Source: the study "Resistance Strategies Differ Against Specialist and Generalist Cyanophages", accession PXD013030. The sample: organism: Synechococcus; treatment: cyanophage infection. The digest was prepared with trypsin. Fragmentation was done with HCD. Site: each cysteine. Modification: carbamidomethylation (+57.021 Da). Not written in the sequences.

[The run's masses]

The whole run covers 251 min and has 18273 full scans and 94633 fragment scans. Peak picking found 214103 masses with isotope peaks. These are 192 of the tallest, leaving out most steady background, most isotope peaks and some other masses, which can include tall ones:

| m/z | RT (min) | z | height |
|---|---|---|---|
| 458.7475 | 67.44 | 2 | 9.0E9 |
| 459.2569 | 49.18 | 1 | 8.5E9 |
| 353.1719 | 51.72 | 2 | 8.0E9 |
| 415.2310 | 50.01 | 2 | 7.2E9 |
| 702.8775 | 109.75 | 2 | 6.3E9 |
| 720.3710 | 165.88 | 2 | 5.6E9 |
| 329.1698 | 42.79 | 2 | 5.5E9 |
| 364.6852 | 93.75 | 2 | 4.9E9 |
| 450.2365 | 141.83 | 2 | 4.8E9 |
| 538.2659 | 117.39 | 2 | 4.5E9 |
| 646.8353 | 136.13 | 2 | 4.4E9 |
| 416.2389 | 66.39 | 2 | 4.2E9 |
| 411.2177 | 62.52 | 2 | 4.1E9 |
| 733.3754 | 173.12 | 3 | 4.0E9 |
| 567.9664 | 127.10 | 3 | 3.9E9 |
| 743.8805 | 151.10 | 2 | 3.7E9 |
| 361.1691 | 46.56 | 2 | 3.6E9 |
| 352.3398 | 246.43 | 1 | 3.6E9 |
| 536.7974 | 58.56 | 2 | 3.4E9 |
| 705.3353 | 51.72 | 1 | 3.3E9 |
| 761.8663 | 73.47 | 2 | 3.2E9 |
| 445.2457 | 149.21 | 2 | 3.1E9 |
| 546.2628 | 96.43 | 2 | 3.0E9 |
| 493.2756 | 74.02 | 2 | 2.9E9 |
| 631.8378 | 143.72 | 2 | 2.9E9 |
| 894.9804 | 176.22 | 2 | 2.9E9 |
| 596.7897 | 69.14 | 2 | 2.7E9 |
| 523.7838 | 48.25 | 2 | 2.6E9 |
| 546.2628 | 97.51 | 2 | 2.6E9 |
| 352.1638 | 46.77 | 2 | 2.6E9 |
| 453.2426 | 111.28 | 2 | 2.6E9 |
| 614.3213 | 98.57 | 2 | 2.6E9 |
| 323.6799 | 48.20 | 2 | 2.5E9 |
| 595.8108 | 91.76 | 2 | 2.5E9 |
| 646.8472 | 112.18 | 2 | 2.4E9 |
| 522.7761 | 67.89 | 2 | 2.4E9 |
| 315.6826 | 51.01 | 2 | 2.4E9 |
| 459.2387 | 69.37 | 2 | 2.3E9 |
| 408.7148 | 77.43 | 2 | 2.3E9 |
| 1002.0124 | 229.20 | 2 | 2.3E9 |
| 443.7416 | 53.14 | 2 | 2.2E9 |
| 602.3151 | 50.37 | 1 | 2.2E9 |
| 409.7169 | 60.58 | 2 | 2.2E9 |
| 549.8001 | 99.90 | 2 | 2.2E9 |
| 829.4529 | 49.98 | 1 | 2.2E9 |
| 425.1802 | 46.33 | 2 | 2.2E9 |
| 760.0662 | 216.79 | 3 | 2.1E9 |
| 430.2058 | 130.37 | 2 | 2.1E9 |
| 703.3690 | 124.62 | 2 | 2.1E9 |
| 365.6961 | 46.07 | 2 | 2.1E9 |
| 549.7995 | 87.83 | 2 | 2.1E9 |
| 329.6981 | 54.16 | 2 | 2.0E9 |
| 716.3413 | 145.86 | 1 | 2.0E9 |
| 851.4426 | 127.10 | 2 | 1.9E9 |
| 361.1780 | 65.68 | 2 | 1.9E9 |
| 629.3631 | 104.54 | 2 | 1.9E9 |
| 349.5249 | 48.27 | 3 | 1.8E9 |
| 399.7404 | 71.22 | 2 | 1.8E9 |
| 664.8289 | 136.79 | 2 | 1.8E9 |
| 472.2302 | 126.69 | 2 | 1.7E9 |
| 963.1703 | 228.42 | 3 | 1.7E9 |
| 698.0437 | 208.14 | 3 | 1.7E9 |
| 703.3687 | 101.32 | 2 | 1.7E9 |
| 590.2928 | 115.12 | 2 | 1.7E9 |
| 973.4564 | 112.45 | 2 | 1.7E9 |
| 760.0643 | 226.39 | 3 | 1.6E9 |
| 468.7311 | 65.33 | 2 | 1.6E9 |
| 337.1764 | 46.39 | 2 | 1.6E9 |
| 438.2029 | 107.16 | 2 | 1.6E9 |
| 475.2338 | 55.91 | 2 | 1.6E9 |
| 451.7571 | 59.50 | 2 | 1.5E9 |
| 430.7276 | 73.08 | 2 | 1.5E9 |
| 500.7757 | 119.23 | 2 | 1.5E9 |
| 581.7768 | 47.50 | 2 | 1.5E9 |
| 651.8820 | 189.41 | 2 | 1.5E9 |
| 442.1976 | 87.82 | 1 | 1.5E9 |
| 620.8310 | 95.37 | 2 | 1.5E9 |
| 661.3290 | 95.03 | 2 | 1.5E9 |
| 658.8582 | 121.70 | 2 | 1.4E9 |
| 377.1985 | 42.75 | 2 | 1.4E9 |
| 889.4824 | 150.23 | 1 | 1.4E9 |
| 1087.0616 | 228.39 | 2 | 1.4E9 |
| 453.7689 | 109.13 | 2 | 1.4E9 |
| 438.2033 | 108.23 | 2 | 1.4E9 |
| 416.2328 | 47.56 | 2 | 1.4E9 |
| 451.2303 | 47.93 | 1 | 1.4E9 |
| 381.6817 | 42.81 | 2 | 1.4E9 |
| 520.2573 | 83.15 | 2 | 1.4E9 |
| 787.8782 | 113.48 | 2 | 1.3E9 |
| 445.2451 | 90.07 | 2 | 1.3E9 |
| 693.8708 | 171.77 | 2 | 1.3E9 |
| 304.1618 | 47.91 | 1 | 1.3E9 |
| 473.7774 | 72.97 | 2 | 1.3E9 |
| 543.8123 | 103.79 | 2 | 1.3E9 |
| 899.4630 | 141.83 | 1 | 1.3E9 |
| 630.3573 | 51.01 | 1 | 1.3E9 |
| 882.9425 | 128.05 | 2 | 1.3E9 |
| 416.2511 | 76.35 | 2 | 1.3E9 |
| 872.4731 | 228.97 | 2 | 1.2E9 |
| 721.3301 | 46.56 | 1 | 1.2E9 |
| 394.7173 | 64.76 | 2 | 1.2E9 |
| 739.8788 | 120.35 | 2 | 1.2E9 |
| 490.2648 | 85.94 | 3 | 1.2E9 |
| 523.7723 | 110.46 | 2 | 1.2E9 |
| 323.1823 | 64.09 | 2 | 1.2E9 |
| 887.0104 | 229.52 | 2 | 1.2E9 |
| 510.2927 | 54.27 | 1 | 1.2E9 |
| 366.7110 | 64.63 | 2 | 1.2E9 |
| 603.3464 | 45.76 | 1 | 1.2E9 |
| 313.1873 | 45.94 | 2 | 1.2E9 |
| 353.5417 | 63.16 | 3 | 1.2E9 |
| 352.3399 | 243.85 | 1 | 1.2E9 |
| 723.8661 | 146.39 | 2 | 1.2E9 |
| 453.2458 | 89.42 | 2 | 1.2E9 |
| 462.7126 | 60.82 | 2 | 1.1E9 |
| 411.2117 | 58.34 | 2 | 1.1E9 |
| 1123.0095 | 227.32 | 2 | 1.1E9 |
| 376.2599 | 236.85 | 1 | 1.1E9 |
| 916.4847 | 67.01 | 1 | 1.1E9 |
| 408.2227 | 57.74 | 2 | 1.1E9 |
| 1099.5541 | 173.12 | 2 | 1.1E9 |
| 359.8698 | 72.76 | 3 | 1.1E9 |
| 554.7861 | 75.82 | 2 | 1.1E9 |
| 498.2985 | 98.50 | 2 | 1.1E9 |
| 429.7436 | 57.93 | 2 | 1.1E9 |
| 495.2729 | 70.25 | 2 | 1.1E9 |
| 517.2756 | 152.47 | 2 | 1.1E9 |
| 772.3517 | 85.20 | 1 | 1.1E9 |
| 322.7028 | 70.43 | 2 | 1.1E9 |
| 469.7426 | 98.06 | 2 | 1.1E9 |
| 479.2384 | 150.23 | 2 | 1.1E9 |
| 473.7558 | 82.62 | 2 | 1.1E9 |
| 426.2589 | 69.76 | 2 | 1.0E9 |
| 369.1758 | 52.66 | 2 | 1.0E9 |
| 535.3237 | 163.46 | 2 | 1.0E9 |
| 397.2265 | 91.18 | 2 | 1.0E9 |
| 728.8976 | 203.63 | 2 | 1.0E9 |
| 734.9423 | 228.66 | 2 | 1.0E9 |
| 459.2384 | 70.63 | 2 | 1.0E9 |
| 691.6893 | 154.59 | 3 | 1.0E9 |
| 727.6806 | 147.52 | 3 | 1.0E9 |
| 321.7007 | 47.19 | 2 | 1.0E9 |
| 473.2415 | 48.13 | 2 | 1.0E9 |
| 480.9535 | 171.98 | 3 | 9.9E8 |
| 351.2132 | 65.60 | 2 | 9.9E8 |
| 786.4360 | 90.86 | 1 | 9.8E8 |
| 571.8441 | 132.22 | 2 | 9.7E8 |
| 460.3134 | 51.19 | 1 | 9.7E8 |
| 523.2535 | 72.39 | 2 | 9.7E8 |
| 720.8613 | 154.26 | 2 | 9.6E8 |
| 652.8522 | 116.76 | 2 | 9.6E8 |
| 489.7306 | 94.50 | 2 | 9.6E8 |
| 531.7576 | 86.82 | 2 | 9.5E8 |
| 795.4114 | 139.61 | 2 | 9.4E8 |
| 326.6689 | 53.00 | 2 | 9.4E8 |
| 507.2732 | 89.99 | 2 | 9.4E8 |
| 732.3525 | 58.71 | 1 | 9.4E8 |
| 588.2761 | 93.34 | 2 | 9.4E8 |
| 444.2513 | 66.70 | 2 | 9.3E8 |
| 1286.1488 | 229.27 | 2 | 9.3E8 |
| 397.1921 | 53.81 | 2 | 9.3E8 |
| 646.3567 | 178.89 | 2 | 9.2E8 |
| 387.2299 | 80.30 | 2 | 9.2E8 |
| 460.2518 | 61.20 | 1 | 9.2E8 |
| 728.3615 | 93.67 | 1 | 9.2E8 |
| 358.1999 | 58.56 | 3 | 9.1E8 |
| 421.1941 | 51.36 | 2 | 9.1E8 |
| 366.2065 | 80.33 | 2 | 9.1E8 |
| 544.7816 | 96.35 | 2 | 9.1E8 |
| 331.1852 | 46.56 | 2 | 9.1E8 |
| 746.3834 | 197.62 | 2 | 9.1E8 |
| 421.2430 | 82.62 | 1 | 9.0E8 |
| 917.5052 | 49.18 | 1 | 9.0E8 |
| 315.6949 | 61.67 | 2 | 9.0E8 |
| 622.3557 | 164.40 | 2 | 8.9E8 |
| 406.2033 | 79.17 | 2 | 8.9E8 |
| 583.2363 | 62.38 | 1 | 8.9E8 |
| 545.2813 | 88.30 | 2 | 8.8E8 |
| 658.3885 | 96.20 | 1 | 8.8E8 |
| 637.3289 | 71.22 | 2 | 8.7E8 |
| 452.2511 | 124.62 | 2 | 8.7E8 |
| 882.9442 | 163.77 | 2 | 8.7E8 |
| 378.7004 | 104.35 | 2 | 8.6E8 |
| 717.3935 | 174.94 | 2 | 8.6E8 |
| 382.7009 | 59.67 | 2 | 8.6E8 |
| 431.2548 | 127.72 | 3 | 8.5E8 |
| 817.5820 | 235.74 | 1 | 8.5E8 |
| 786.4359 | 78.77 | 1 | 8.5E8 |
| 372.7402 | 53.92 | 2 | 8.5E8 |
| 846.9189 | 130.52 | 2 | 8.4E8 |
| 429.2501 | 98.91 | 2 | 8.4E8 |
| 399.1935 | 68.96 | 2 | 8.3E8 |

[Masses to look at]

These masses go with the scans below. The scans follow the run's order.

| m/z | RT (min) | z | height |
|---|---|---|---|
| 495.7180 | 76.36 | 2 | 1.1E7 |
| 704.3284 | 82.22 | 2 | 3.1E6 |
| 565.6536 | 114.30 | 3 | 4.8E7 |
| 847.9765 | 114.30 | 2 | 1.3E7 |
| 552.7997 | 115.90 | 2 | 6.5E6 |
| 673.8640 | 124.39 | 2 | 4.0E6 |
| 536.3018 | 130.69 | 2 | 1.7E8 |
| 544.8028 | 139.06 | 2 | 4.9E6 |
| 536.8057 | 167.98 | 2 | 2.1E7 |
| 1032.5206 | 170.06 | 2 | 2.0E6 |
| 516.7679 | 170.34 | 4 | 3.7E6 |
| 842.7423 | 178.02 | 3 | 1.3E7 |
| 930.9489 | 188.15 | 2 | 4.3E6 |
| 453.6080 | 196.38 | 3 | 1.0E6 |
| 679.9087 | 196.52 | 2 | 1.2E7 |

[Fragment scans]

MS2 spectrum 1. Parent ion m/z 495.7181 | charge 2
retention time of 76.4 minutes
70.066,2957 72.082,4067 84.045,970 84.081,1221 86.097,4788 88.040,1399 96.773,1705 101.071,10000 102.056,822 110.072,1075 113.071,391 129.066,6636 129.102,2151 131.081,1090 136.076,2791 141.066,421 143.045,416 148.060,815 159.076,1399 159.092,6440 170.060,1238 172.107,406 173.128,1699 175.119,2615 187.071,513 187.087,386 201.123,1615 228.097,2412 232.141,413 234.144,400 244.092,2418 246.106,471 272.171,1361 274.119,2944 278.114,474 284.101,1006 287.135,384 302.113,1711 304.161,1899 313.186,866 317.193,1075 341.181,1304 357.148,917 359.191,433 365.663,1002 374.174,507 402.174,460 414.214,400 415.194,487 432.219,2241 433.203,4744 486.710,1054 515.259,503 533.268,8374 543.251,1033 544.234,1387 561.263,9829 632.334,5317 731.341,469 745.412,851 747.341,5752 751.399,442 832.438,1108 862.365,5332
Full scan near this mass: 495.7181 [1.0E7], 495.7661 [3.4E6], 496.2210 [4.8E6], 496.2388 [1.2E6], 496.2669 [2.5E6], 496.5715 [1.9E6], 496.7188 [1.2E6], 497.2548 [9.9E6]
Best match: GADWQERE (very high)
Annotation:
imm. E-H2O	84.05
imm. D	88.04
a2	101.07
imm. E	102.06
b2	129.07
y1	148.06
AD-CO internal	159.08
imm. W	159.09
AD internal	187.07
b3	244.09
DW-CO internal	274.12
y2-NH3	287.14
DW internal	302.11
y2	304.16
y5-NH3 2+	365.66
y5 2+	374.17
y3-H2O	415.19
y3	433.20
p-H2O 2+	486.71
y4-H2O	543.25
y4-NH3	544.23
y4	561.26
y5	747.34
y6	862.37

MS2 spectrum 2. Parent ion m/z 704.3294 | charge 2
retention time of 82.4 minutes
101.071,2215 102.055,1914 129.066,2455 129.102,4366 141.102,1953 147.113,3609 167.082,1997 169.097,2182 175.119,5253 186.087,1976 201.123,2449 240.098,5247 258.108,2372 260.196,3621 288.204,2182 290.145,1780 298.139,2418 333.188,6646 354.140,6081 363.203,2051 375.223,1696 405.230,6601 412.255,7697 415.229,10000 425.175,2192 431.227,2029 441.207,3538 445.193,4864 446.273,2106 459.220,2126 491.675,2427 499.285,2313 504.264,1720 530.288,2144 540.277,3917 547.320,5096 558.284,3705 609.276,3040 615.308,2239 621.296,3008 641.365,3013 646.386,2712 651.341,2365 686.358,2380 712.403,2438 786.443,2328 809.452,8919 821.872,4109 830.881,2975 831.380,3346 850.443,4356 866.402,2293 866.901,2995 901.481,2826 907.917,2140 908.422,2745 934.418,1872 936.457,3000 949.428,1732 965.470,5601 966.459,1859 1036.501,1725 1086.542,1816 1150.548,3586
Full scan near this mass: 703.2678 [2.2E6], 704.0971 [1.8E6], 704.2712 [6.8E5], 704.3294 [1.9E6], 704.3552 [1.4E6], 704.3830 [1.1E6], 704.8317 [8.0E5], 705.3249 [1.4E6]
Best match: EQNADGM[Oxidation]VTISAR (very high)
Annotation:
imm. Q	101.07
a1	102.06
y1	175.12
b2-H2O	240.10
b2	258.11
y3	333.19
b3-H2O	354.14
b4-H2O	425.18
y4	446.27
y5-NH3	530.29
y5	547.32
y6	646.39
y8-CH4SO	786.44
y8	850.44
y9	965.47
y10	1036.50
y11	1150.55

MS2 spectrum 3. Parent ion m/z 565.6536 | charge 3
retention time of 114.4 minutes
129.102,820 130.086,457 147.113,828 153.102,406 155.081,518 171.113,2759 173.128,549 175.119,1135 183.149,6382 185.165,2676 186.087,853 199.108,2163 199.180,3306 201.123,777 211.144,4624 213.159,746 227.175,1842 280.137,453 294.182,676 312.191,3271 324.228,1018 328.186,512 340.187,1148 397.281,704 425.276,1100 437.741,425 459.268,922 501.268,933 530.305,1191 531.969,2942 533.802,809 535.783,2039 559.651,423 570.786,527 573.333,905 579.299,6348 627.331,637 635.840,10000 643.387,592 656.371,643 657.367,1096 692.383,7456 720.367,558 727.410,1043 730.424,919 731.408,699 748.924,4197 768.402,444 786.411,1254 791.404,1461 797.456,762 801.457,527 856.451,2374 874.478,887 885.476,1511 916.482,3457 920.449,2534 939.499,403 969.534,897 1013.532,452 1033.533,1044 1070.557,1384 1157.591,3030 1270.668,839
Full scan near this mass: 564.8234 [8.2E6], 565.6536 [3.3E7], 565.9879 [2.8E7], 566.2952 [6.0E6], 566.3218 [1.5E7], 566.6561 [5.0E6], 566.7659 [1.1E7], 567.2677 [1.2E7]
Best match: TPLIISGQVERPQEK (very high)
Annotation:
y1-H2O	129.10
y1-NH3	130.09
y1	147.11
a2	171.11
IS-CO internal	173.13
PL-CO internal	183.15
GQ internal	186.09
b2	199.11
LI-CO internal	199.18
IS internal	201.12
PL internal	211.14
LI internal	227.18
b3-H2O	294.18
b3	312.19
PLI internal	324.23
a4	397.28
b4	425.28
y4	501.27
y14 3+	531.97
y9 2+	535.78
p-H2O 3+	559.65
y10-NH3 2+	570.79
y10 2+	579.30
y11-NH3 2+	627.33
y11 2+	635.84
y5	657.37
y12 2+	692.38
y13 2+	748.92
y6-H2O	768.40
y6	786.41
y14 2+	797.46
y7	885.48
y8	1013.53
y9	1070.56
y10	1157.59
y11	1270.67

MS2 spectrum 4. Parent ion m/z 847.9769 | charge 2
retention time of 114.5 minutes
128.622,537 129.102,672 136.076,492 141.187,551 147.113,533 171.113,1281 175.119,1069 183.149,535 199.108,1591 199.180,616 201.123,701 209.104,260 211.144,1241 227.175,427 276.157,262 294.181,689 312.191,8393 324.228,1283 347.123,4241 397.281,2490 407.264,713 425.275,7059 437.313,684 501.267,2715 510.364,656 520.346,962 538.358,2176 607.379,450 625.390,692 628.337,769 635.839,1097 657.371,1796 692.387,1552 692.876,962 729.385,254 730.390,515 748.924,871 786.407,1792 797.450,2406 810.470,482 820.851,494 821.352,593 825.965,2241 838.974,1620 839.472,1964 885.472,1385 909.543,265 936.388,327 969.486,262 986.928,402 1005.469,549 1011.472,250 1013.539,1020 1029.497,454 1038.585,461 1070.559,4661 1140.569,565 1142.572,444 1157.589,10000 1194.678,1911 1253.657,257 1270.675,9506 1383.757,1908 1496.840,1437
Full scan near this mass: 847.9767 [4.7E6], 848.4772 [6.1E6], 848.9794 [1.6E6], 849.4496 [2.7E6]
Same neutral mass as scan 3, in a different charge state and at about the same time. The peaks in common include scan 3's y8, y9, y10, y11, y11 2+, y12 2+, y13 2+ and y14 2+.
Best match: TPLIISGQVERPQEK (very high)
Annotation:
y1-H2O	129.10
y1	147.11
a2	171.11
PL-CO internal	183.15
b2	199.11
LI-CO internal	199.18
IS internal	201.12
PL internal	211.14
LI internal	227.18
y2	276.16
b3-H2O	294.18
b3	312.19
PLI internal	324.23
a4	397.28
b4-H2O	407.26
b4	425.28
PLII internal	437.31
y4	501.27
a5	510.36
b5-H2O	520.35
b5	538.36
b6-H2O	607.38
b6	625.39
y11 2+	635.84
y5	657.37
y12 2+	692.39
y13 2+	748.92
y6	786.41
y14 2+	797.45
b8	810.47
p-H2O 2+	838.97
p-NH3 2+	839.47
y7	885.47
b9	909.54
y8	1013.54
b10	1038.59
y9	1070.56
y10-NH3	1140.57
y10	1157.59
b11	1194.68
y11-NH3	1253.66
y11	1270.68
y12	1383.76
y13	1496.84

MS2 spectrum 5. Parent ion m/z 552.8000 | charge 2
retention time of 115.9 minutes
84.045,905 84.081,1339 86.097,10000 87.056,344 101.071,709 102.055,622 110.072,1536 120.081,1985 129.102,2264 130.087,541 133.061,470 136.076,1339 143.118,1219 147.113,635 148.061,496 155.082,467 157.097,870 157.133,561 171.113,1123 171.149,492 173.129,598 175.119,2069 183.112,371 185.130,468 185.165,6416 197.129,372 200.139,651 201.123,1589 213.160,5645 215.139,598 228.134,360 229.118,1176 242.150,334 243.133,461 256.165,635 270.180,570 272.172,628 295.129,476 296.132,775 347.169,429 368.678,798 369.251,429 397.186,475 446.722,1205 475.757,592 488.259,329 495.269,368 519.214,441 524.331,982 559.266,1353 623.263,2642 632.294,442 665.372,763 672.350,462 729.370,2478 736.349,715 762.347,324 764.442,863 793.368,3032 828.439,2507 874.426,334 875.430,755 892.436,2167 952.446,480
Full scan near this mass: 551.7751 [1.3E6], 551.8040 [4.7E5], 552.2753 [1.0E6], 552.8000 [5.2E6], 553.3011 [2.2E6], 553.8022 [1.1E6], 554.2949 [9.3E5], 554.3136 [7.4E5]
Best match: LVVGLGM[Oxidation]M[Oxidation]PR (very high)
Annotation:
imm. L/I	86.10
VG-CO internal	129.10
GL-CO internal	143.12
VG internal	157.10
GL internal	171.11
y1	175.12
a2	185.17
b2	213.16
GLG internal	228.13
VVG internal	256.17
VGL internal	270.18
y2	272.17
y6 2+	368.68
b4	369.25
y7 2+	397.19
y8 2+	446.72
y5-CH4SO	559.27
y5	623.26
y6-CH4SO	672.35
y7-CH4SO	729.37
y6	736.35
y7	793.37
y8-CH4SO	828.44
y8	892.44

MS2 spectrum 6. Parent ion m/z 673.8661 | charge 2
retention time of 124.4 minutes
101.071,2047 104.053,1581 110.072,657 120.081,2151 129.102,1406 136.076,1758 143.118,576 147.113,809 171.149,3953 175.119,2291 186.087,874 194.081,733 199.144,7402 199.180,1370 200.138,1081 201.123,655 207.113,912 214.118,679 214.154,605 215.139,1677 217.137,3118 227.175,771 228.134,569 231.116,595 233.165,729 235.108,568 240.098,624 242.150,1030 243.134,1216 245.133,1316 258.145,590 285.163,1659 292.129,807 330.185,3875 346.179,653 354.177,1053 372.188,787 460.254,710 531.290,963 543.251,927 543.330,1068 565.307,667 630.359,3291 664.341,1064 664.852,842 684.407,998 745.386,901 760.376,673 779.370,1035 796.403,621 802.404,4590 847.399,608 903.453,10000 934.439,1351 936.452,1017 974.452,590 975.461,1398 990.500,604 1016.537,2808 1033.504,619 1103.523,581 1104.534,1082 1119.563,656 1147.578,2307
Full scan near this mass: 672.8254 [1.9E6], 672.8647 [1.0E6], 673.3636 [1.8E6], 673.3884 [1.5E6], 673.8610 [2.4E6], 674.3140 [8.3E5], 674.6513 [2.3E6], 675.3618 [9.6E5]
Best match: VVMITGDSPVTAR at M+1 (very high)
Annotation:
imm. M	104.05
a2	171.15
y1	175.12
b2	199.14
VT internal	201.12
IT internal	215.14
MI-CO internal	217.14
VM internal	231.12
MI internal	245.13
b3	330.19
MIT internal	346.18
y5	543.33
y6	630.36
p-NH3 2+	664.85
y7	745.39
y8	802.40
y9	903.45
y10	1016.54
y11	1147.58

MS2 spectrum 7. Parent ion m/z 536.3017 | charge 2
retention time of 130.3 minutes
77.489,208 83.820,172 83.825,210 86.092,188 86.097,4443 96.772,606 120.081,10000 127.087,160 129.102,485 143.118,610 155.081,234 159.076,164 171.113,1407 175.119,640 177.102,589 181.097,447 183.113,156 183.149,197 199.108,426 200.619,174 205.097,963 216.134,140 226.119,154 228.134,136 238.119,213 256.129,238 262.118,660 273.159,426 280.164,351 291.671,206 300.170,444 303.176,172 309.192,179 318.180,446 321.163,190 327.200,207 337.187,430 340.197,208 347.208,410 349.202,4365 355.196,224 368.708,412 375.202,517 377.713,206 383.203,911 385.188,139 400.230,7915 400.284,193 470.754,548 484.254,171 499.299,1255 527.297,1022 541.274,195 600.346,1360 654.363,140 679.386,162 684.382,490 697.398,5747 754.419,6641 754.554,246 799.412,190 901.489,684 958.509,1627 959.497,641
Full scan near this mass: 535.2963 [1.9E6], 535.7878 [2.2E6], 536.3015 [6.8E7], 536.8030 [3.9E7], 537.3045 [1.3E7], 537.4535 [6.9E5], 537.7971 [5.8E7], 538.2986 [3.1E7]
Best match: IGFGPTVPGAR (low); or LGFGPTVPGAR (low)
These differ only by I and L, which have the same mass.
Annotation, assuming the first:
imm. L/I	86.10
imm. F	120.08
GP-CO internal	127.09
a2	143.12
GP internal	155.08
b2	171.11
y1	175.12
GF-CO internal	177.10
PT-H2O internal	181.10
PT internal	199.11
GF internal	205.10
PGA internal	226.12
GPT-H2O internal	238.12
GPT internal	256.13
GFG internal	262.12
y6-H2O 2+	291.67
b3-H2O	300.17
y3	303.18
b3	318.18
y7-H2O 2+	340.20
a4	347.21
y7 2+	349.20
GPTV internal	355.20
y8-H2O 2+	368.71
b4	375.20
y8 2+	377.71
y4-NH3	383.20
y4	400.23
y10-H2O 2+	470.75
y5	499.30
p-H2O 2+	527.30
y6	600.35
b7-H2O	654.36
y7-H2O	679.39
y7	697.40
y8	754.42
y9	901.49
y10	958.51

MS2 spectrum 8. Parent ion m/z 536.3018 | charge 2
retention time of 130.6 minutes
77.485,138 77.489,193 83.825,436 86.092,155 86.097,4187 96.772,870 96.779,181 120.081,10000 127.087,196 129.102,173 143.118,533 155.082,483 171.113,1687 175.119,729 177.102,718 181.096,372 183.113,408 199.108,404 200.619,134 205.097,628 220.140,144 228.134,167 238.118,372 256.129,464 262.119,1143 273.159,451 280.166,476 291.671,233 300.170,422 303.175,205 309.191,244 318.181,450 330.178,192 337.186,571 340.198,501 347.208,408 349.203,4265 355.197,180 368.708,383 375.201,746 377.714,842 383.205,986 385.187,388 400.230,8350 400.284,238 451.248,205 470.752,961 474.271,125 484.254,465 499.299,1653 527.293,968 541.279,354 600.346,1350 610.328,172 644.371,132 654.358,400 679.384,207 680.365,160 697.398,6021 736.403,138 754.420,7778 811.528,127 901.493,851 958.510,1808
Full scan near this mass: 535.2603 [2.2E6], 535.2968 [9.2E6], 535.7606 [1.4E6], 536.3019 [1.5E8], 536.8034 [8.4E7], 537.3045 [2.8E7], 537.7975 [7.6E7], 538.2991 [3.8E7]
Best match: IGFGPTVPGAR (low); or LGFGPTVPGAR (low)
These differ only by I and L, which have the same mass.
Annotation, assuming the first:
imm. L/I	86.10
imm. F	120.08
GP-CO internal	127.09
a2	143.12
GP internal	155.08
b2	171.11
y1	175.12
GF-CO internal	177.10
PT-H2O internal	181.10
PT internal	199.11
GF internal	205.10
GPT-H2O internal	238.12
GPT internal	256.13
GFG internal	262.12
y6-H2O 2+	291.67
b3-H2O	300.17
y3	303.18
b3	318.18
y7-H2O 2+	340.20
a4	347.21
y7 2+	349.20
GPTV internal	355.20
y8-H2O 2+	368.71
b4	375.20
y8 2+	377.71
y4-NH3	383.21
y4	400.23
y9 2+	451.25
y10-H2O 2+	470.75
y5	499.30
p-H2O 2+	527.29
y6	600.35
b7-H2O	654.36
y7-H2O	679.38
y7-NH3	680.37
y7	697.40
y8-H2O	736.40
y8	754.42
y9	901.49
y10	958.51

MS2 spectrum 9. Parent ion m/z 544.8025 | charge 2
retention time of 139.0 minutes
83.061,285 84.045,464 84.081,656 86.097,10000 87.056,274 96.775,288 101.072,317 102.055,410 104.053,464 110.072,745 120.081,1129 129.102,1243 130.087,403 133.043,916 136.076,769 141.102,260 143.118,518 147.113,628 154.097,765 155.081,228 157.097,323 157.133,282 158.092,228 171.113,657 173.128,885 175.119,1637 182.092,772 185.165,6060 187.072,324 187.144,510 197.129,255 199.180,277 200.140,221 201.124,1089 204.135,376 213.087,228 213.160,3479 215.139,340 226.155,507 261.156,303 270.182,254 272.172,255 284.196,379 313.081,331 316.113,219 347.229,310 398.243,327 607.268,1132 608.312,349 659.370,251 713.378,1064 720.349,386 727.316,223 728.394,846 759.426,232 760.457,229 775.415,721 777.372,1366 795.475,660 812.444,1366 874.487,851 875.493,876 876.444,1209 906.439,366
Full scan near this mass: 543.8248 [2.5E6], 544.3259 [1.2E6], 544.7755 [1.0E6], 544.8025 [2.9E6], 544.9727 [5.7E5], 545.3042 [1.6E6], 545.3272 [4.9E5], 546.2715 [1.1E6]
Compared with scan 5, this peptide measures about 15.99 Da lighter. Recurring here: scan 5's b2, y1 and y2. Moved by the same mass: scan 5's y5 to 607.27, y6 to 720.35, y7 to 777.37, y8 to 876.44.
Best match: LVVGLGM[Oxidation]MPR (moderate); or LVVGLGMM[Oxidation]PR (very low)
Same sequence; the site is what is uncertain.
Annotation, assuming the first:
imm. L/I	86.10
imm. M	104.05
VG-CO internal	129.10
GL-CO internal	143.12
VG internal	157.10
y1-NH3	158.09
GL internal	171.11
y1	175.12
a2	185.17
b2	213.16
VGL internal	270.18
y2	272.17
y5	607.27
y7-CH4SO	713.38
y6	720.35
y7	777.37
y8-CH4SO	812.44
y8	876.44

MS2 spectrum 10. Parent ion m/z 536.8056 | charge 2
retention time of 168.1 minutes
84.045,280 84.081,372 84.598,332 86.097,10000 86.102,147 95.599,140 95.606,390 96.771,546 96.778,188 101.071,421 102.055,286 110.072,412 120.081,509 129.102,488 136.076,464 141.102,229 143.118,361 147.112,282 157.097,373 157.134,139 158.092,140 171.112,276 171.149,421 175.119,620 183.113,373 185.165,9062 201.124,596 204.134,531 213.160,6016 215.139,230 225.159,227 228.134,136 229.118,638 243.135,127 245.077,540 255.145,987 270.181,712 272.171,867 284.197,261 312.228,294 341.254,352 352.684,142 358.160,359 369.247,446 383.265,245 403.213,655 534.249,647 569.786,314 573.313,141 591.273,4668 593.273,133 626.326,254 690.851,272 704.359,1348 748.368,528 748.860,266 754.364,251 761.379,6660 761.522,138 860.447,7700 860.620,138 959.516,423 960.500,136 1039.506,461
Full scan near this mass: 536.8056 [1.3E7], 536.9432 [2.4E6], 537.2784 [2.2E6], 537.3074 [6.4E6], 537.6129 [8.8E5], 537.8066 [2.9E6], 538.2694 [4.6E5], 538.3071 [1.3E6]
Against scan 5, this peptide measures about 31.99 Da lighter. The peaks in common include scan 5's b2, b4, y1 and y2. Shifted by that mass, divided by the ion's charge: scan 5's y5 to 591.27, y6 to 704.36, y6 2+ to 352.68, y7 to 761.38, y8 to 860.45.
Best match: LVVGLGMMPR (very high)
Annotation:
imm. L/I	86.10
VG-CO internal	129.10
GL-CO internal	143.12
VG internal	157.10
y1-NH3	158.09
GL internal	171.11
y1	175.12
a2	185.17
b2	213.16
GLG internal	228.13
y2-NH3	255.15
VGL internal	270.18
y2	272.17
b3	312.23
a4	341.25
y6 2+	352.68
b4	369.25
y3	403.21
y4	534.25
y5	591.27
y6	704.36
y7	761.38
y8	860.45
y9	959.52

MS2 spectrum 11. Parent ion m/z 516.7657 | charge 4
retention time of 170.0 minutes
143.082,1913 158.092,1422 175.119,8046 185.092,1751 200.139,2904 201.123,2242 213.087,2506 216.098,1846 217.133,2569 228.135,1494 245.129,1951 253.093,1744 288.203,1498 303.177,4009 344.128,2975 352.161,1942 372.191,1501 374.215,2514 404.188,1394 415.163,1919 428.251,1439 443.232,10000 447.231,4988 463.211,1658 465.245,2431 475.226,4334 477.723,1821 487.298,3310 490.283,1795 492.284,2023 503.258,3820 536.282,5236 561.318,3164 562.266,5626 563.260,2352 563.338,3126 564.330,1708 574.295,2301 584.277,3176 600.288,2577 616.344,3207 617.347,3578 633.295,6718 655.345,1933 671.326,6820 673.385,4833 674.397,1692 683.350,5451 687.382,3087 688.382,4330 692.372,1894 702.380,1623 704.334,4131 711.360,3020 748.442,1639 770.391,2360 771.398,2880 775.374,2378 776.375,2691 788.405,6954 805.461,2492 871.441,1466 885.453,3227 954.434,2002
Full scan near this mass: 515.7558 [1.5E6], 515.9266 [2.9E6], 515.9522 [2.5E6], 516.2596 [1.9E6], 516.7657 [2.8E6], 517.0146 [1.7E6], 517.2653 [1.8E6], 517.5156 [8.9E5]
Best match: HDVIAFLTNVNEHVGDAGR (very high)
Annotation:
y1-NH3	158.09
y1	175.12
b2	253.09
y3	303.18
b3	352.16
LTNV internal	428.25
b4-H2O	447.23
b4	465.25
y5	475.23
y9 2+	477.72
b5	536.28
y6	574.30
y11 2+	584.28
b6	683.35
y7	711.36
y9	954.43

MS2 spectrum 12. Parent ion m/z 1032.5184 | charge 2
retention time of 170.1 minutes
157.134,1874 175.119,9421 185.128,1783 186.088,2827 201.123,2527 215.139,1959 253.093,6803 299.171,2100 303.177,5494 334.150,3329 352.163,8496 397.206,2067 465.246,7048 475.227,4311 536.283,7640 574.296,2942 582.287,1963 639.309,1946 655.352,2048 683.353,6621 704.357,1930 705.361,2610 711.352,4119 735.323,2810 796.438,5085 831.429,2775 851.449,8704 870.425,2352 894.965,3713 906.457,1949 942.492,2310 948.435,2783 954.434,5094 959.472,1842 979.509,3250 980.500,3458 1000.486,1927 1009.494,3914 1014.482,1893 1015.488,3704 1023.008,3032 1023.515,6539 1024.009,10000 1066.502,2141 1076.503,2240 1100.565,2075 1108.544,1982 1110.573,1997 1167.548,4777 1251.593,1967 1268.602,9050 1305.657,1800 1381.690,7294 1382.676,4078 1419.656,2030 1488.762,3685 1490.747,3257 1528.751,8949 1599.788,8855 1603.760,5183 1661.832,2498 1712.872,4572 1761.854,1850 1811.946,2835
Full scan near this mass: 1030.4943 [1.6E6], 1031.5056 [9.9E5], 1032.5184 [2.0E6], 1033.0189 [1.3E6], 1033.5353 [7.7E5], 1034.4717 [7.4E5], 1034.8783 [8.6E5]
Same neutral mass as scan 11, at another charge and at about the same time. Shared peaks include that scan's b5, b6, y1, y3, y5, y6, y7 and y9.
Best match: HDVIAFLTNVNEHVGDAGR (very high)
Annotation:
IA-CO internal	157.13
y1	175.12
IA internal	185.13
LT internal	215.14
b2	253.09
y3	303.18
b3-H2O	334.15
b3	352.16
b4	465.25
y5	475.23
b5	536.28
y6	574.30
b6	683.35
y7	711.35
b7	796.44
y9	954.43
p-H2O 2+	1023.52
p-NH3 2+	1024.01
y11	1167.55
y12	1268.60
y13	1381.69
b13	1490.75
y14	1528.75
y15	1599.79
y16	1712.87
b16	1761.85
y17	1811.95

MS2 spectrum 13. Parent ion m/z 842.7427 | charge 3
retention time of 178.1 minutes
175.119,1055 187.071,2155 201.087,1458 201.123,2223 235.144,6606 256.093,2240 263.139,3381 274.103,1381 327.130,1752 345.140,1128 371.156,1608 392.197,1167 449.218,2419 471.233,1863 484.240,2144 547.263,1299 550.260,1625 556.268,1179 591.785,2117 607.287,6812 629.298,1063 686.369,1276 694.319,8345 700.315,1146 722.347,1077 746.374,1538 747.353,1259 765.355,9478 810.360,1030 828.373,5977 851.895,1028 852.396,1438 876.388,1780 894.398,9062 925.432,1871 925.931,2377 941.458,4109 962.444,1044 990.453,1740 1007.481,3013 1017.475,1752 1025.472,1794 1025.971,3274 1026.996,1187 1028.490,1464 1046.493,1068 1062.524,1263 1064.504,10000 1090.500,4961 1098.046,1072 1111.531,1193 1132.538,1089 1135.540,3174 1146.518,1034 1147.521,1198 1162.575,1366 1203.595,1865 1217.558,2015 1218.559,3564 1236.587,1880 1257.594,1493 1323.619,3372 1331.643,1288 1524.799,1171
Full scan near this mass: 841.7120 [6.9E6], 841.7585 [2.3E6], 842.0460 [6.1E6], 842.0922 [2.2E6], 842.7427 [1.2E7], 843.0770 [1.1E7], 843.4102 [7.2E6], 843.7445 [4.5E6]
Best match: VYP[Oxidation]AADLSEQISTAGLEASGTGNMK (moderate)
Annotation:
AD internal	187.07
EA internal	201.09
LS internal	201.12
a2	235.14
b2	263.14
SEQ-H2O internal	327.13
SEQ internal	345.14
P[Oxidation]AAD internal	371.16
y3	392.20
y4	449.22
P[Oxidation]AADL internal	484.24
y5	550.26
y6	607.29
y7	694.32
b7	746.37
y8	765.36
y9-H2O	876.39
y9	894.40
b9	962.44
y10-NH3	990.45
y10	1007.48
y11-H2O	1046.49
y11	1064.50
b10	1090.50
y23 2+	1132.54
y12	1135.54
b11	1203.60
y13	1236.59
y14	1323.62

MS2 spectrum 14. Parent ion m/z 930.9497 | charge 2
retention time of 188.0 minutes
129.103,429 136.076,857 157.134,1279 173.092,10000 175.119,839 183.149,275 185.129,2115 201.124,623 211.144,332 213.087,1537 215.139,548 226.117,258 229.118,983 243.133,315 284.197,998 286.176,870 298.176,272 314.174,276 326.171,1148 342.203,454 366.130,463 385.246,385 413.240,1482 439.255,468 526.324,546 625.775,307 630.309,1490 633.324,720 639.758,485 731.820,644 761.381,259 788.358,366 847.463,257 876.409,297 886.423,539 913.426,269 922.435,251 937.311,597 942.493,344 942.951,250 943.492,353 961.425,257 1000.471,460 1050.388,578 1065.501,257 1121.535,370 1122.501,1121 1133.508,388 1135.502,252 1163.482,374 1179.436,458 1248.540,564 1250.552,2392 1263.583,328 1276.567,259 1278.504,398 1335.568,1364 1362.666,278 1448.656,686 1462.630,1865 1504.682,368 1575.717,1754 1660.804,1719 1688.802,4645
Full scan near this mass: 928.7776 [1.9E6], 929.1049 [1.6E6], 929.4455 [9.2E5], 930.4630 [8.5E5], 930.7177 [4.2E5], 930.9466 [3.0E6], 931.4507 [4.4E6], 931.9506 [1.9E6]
Best match: AIVELSDEQDQPDLLPG, carrying a sodium ion in place of a proton (+21.982 Da) at an undetermined site (high)
Annotation:
a2	157.13
y2	173.09
LP-CO internal	183.15
b2	185.13
LS internal	201.12
LP internal	211.14
PD internal	213.09
EL-CO internal	215.14
QP internal	226.12
VE internal	229.12
EL internal	243.13
b3	284.20
y3	286.18
PDL internal	326.17
IVE internal	342.20
a4	385.25
b4	413.24
PDLL internal	439.26
b5	526.32
y8	876.41
p-NH3 2+	922.44
b10	1122.50
y10	1133.51
y11	1248.54
b11	1250.55
y12	1335.57
y13	1448.66
b13	1462.63
b14	1575.72
a15	1660.80
b15	1688.80

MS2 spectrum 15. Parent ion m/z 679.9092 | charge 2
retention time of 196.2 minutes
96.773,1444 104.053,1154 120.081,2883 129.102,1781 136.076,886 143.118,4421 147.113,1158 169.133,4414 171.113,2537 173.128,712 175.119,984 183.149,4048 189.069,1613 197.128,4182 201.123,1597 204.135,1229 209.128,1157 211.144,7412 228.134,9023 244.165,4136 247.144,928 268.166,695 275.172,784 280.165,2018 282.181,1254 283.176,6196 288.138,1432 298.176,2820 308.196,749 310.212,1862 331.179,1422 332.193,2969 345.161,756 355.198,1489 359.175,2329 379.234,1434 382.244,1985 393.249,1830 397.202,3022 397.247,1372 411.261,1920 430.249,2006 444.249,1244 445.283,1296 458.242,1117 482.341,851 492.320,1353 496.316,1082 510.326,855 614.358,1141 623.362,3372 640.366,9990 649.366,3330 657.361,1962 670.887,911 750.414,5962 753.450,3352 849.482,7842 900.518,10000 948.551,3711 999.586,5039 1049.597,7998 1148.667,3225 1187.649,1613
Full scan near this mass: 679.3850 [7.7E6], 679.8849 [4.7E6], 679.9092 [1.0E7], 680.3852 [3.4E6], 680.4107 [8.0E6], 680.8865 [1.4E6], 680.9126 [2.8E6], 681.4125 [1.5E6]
Best match: LPVTVVTGFLGAGK (very high)
Annotation:
imm. F	120.08
y1-H2O	129.10
y1	147.11
a2	183.15
y2	204.14
b2	211.14
y3	275.17
PVT-H2O internal	280.17
PVT internal	298.18
b3	310.21
y4	332.19
b4-H2O	393.25
PVTV internal	397.25
b4	411.26
b5-H2O	492.32
PVTVV internal	496.32
b5	510.33
y13-H2O 2+	614.36
y13 2+	623.36
y7	649.37
y8	750.41
y9	849.48
y10	948.55
y11	1049.60
y12	1148.67

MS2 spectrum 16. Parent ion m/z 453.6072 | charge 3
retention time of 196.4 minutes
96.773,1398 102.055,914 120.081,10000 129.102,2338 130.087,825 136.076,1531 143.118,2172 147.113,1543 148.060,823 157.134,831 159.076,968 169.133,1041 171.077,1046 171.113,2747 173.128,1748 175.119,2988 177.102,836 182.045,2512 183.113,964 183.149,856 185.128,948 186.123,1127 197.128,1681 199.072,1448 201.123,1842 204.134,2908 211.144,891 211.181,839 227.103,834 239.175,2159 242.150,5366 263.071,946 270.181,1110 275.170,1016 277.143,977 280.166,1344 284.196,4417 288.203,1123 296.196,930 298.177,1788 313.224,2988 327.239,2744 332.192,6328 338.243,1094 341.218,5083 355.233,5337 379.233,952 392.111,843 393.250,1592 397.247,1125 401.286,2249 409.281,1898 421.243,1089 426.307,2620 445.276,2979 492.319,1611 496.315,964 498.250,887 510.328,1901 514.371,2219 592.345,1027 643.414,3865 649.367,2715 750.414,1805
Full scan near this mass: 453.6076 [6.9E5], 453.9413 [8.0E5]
The same neutral mass as scan 15, in a different charge state and at about the same time. Recurring here: scan 15's b2, b5, y1, y2, y3, y4, y7 and y8.
Best match: LPVTVVTGFLGAGK (very high)
Annotation:
imm. F	120.08
y1-H2O	129.10
y1-NH3	130.09
y1	147.11
a2	183.15
y2-H2O	186.12
y2	204.13
b2	211.14
LGA internal	242.15
y3	275.17
PVT-H2O internal	280.17
PVT internal	298.18
y4	332.19
b4-H2O	393.25
PVTV internal	397.25
y5	445.28
b5-H2O	492.32
PVTVV internal	496.32
b5	510.33
y6	592.35
y7	649.37
y8	750.41

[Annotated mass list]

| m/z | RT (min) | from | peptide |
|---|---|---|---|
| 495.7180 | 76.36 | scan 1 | GADWQERE |
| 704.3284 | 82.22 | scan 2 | EQNADGM[Oxidation]VTISAR |
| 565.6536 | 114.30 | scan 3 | TPLIISGQVERPQEK |
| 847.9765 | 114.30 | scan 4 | TPLIISGQVERPQEK |
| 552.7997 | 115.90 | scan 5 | LVVGLGM[Oxidation]M[Oxidation]PR |
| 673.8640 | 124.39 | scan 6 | VVMITGDSPVTAR at M+1 |
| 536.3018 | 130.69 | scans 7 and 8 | IGFGPTVPGAR (I or L uncertain) |
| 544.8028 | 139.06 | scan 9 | LVVGLGM[Oxidation]MPR (site uncertain) |
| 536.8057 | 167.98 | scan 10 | LVVGLGMMPR |
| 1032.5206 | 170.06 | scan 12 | HDVIAFLTNVNEHVGDAGR |
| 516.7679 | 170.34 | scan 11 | HDVIAFLTNVNEHVGDAGR |
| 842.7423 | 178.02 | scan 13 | VYP[Oxidation]AADLSEQISTAGLEASGTGNMK (uncertain) |
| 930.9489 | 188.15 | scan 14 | AIVELSDEQDQPDLLPG plus a sodium ion in place of a proton (+21.982 Da), site not determined |
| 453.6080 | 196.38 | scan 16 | LPVTVVTGFLGAGK |
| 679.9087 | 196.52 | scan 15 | LPVTVVTGFLGAGK |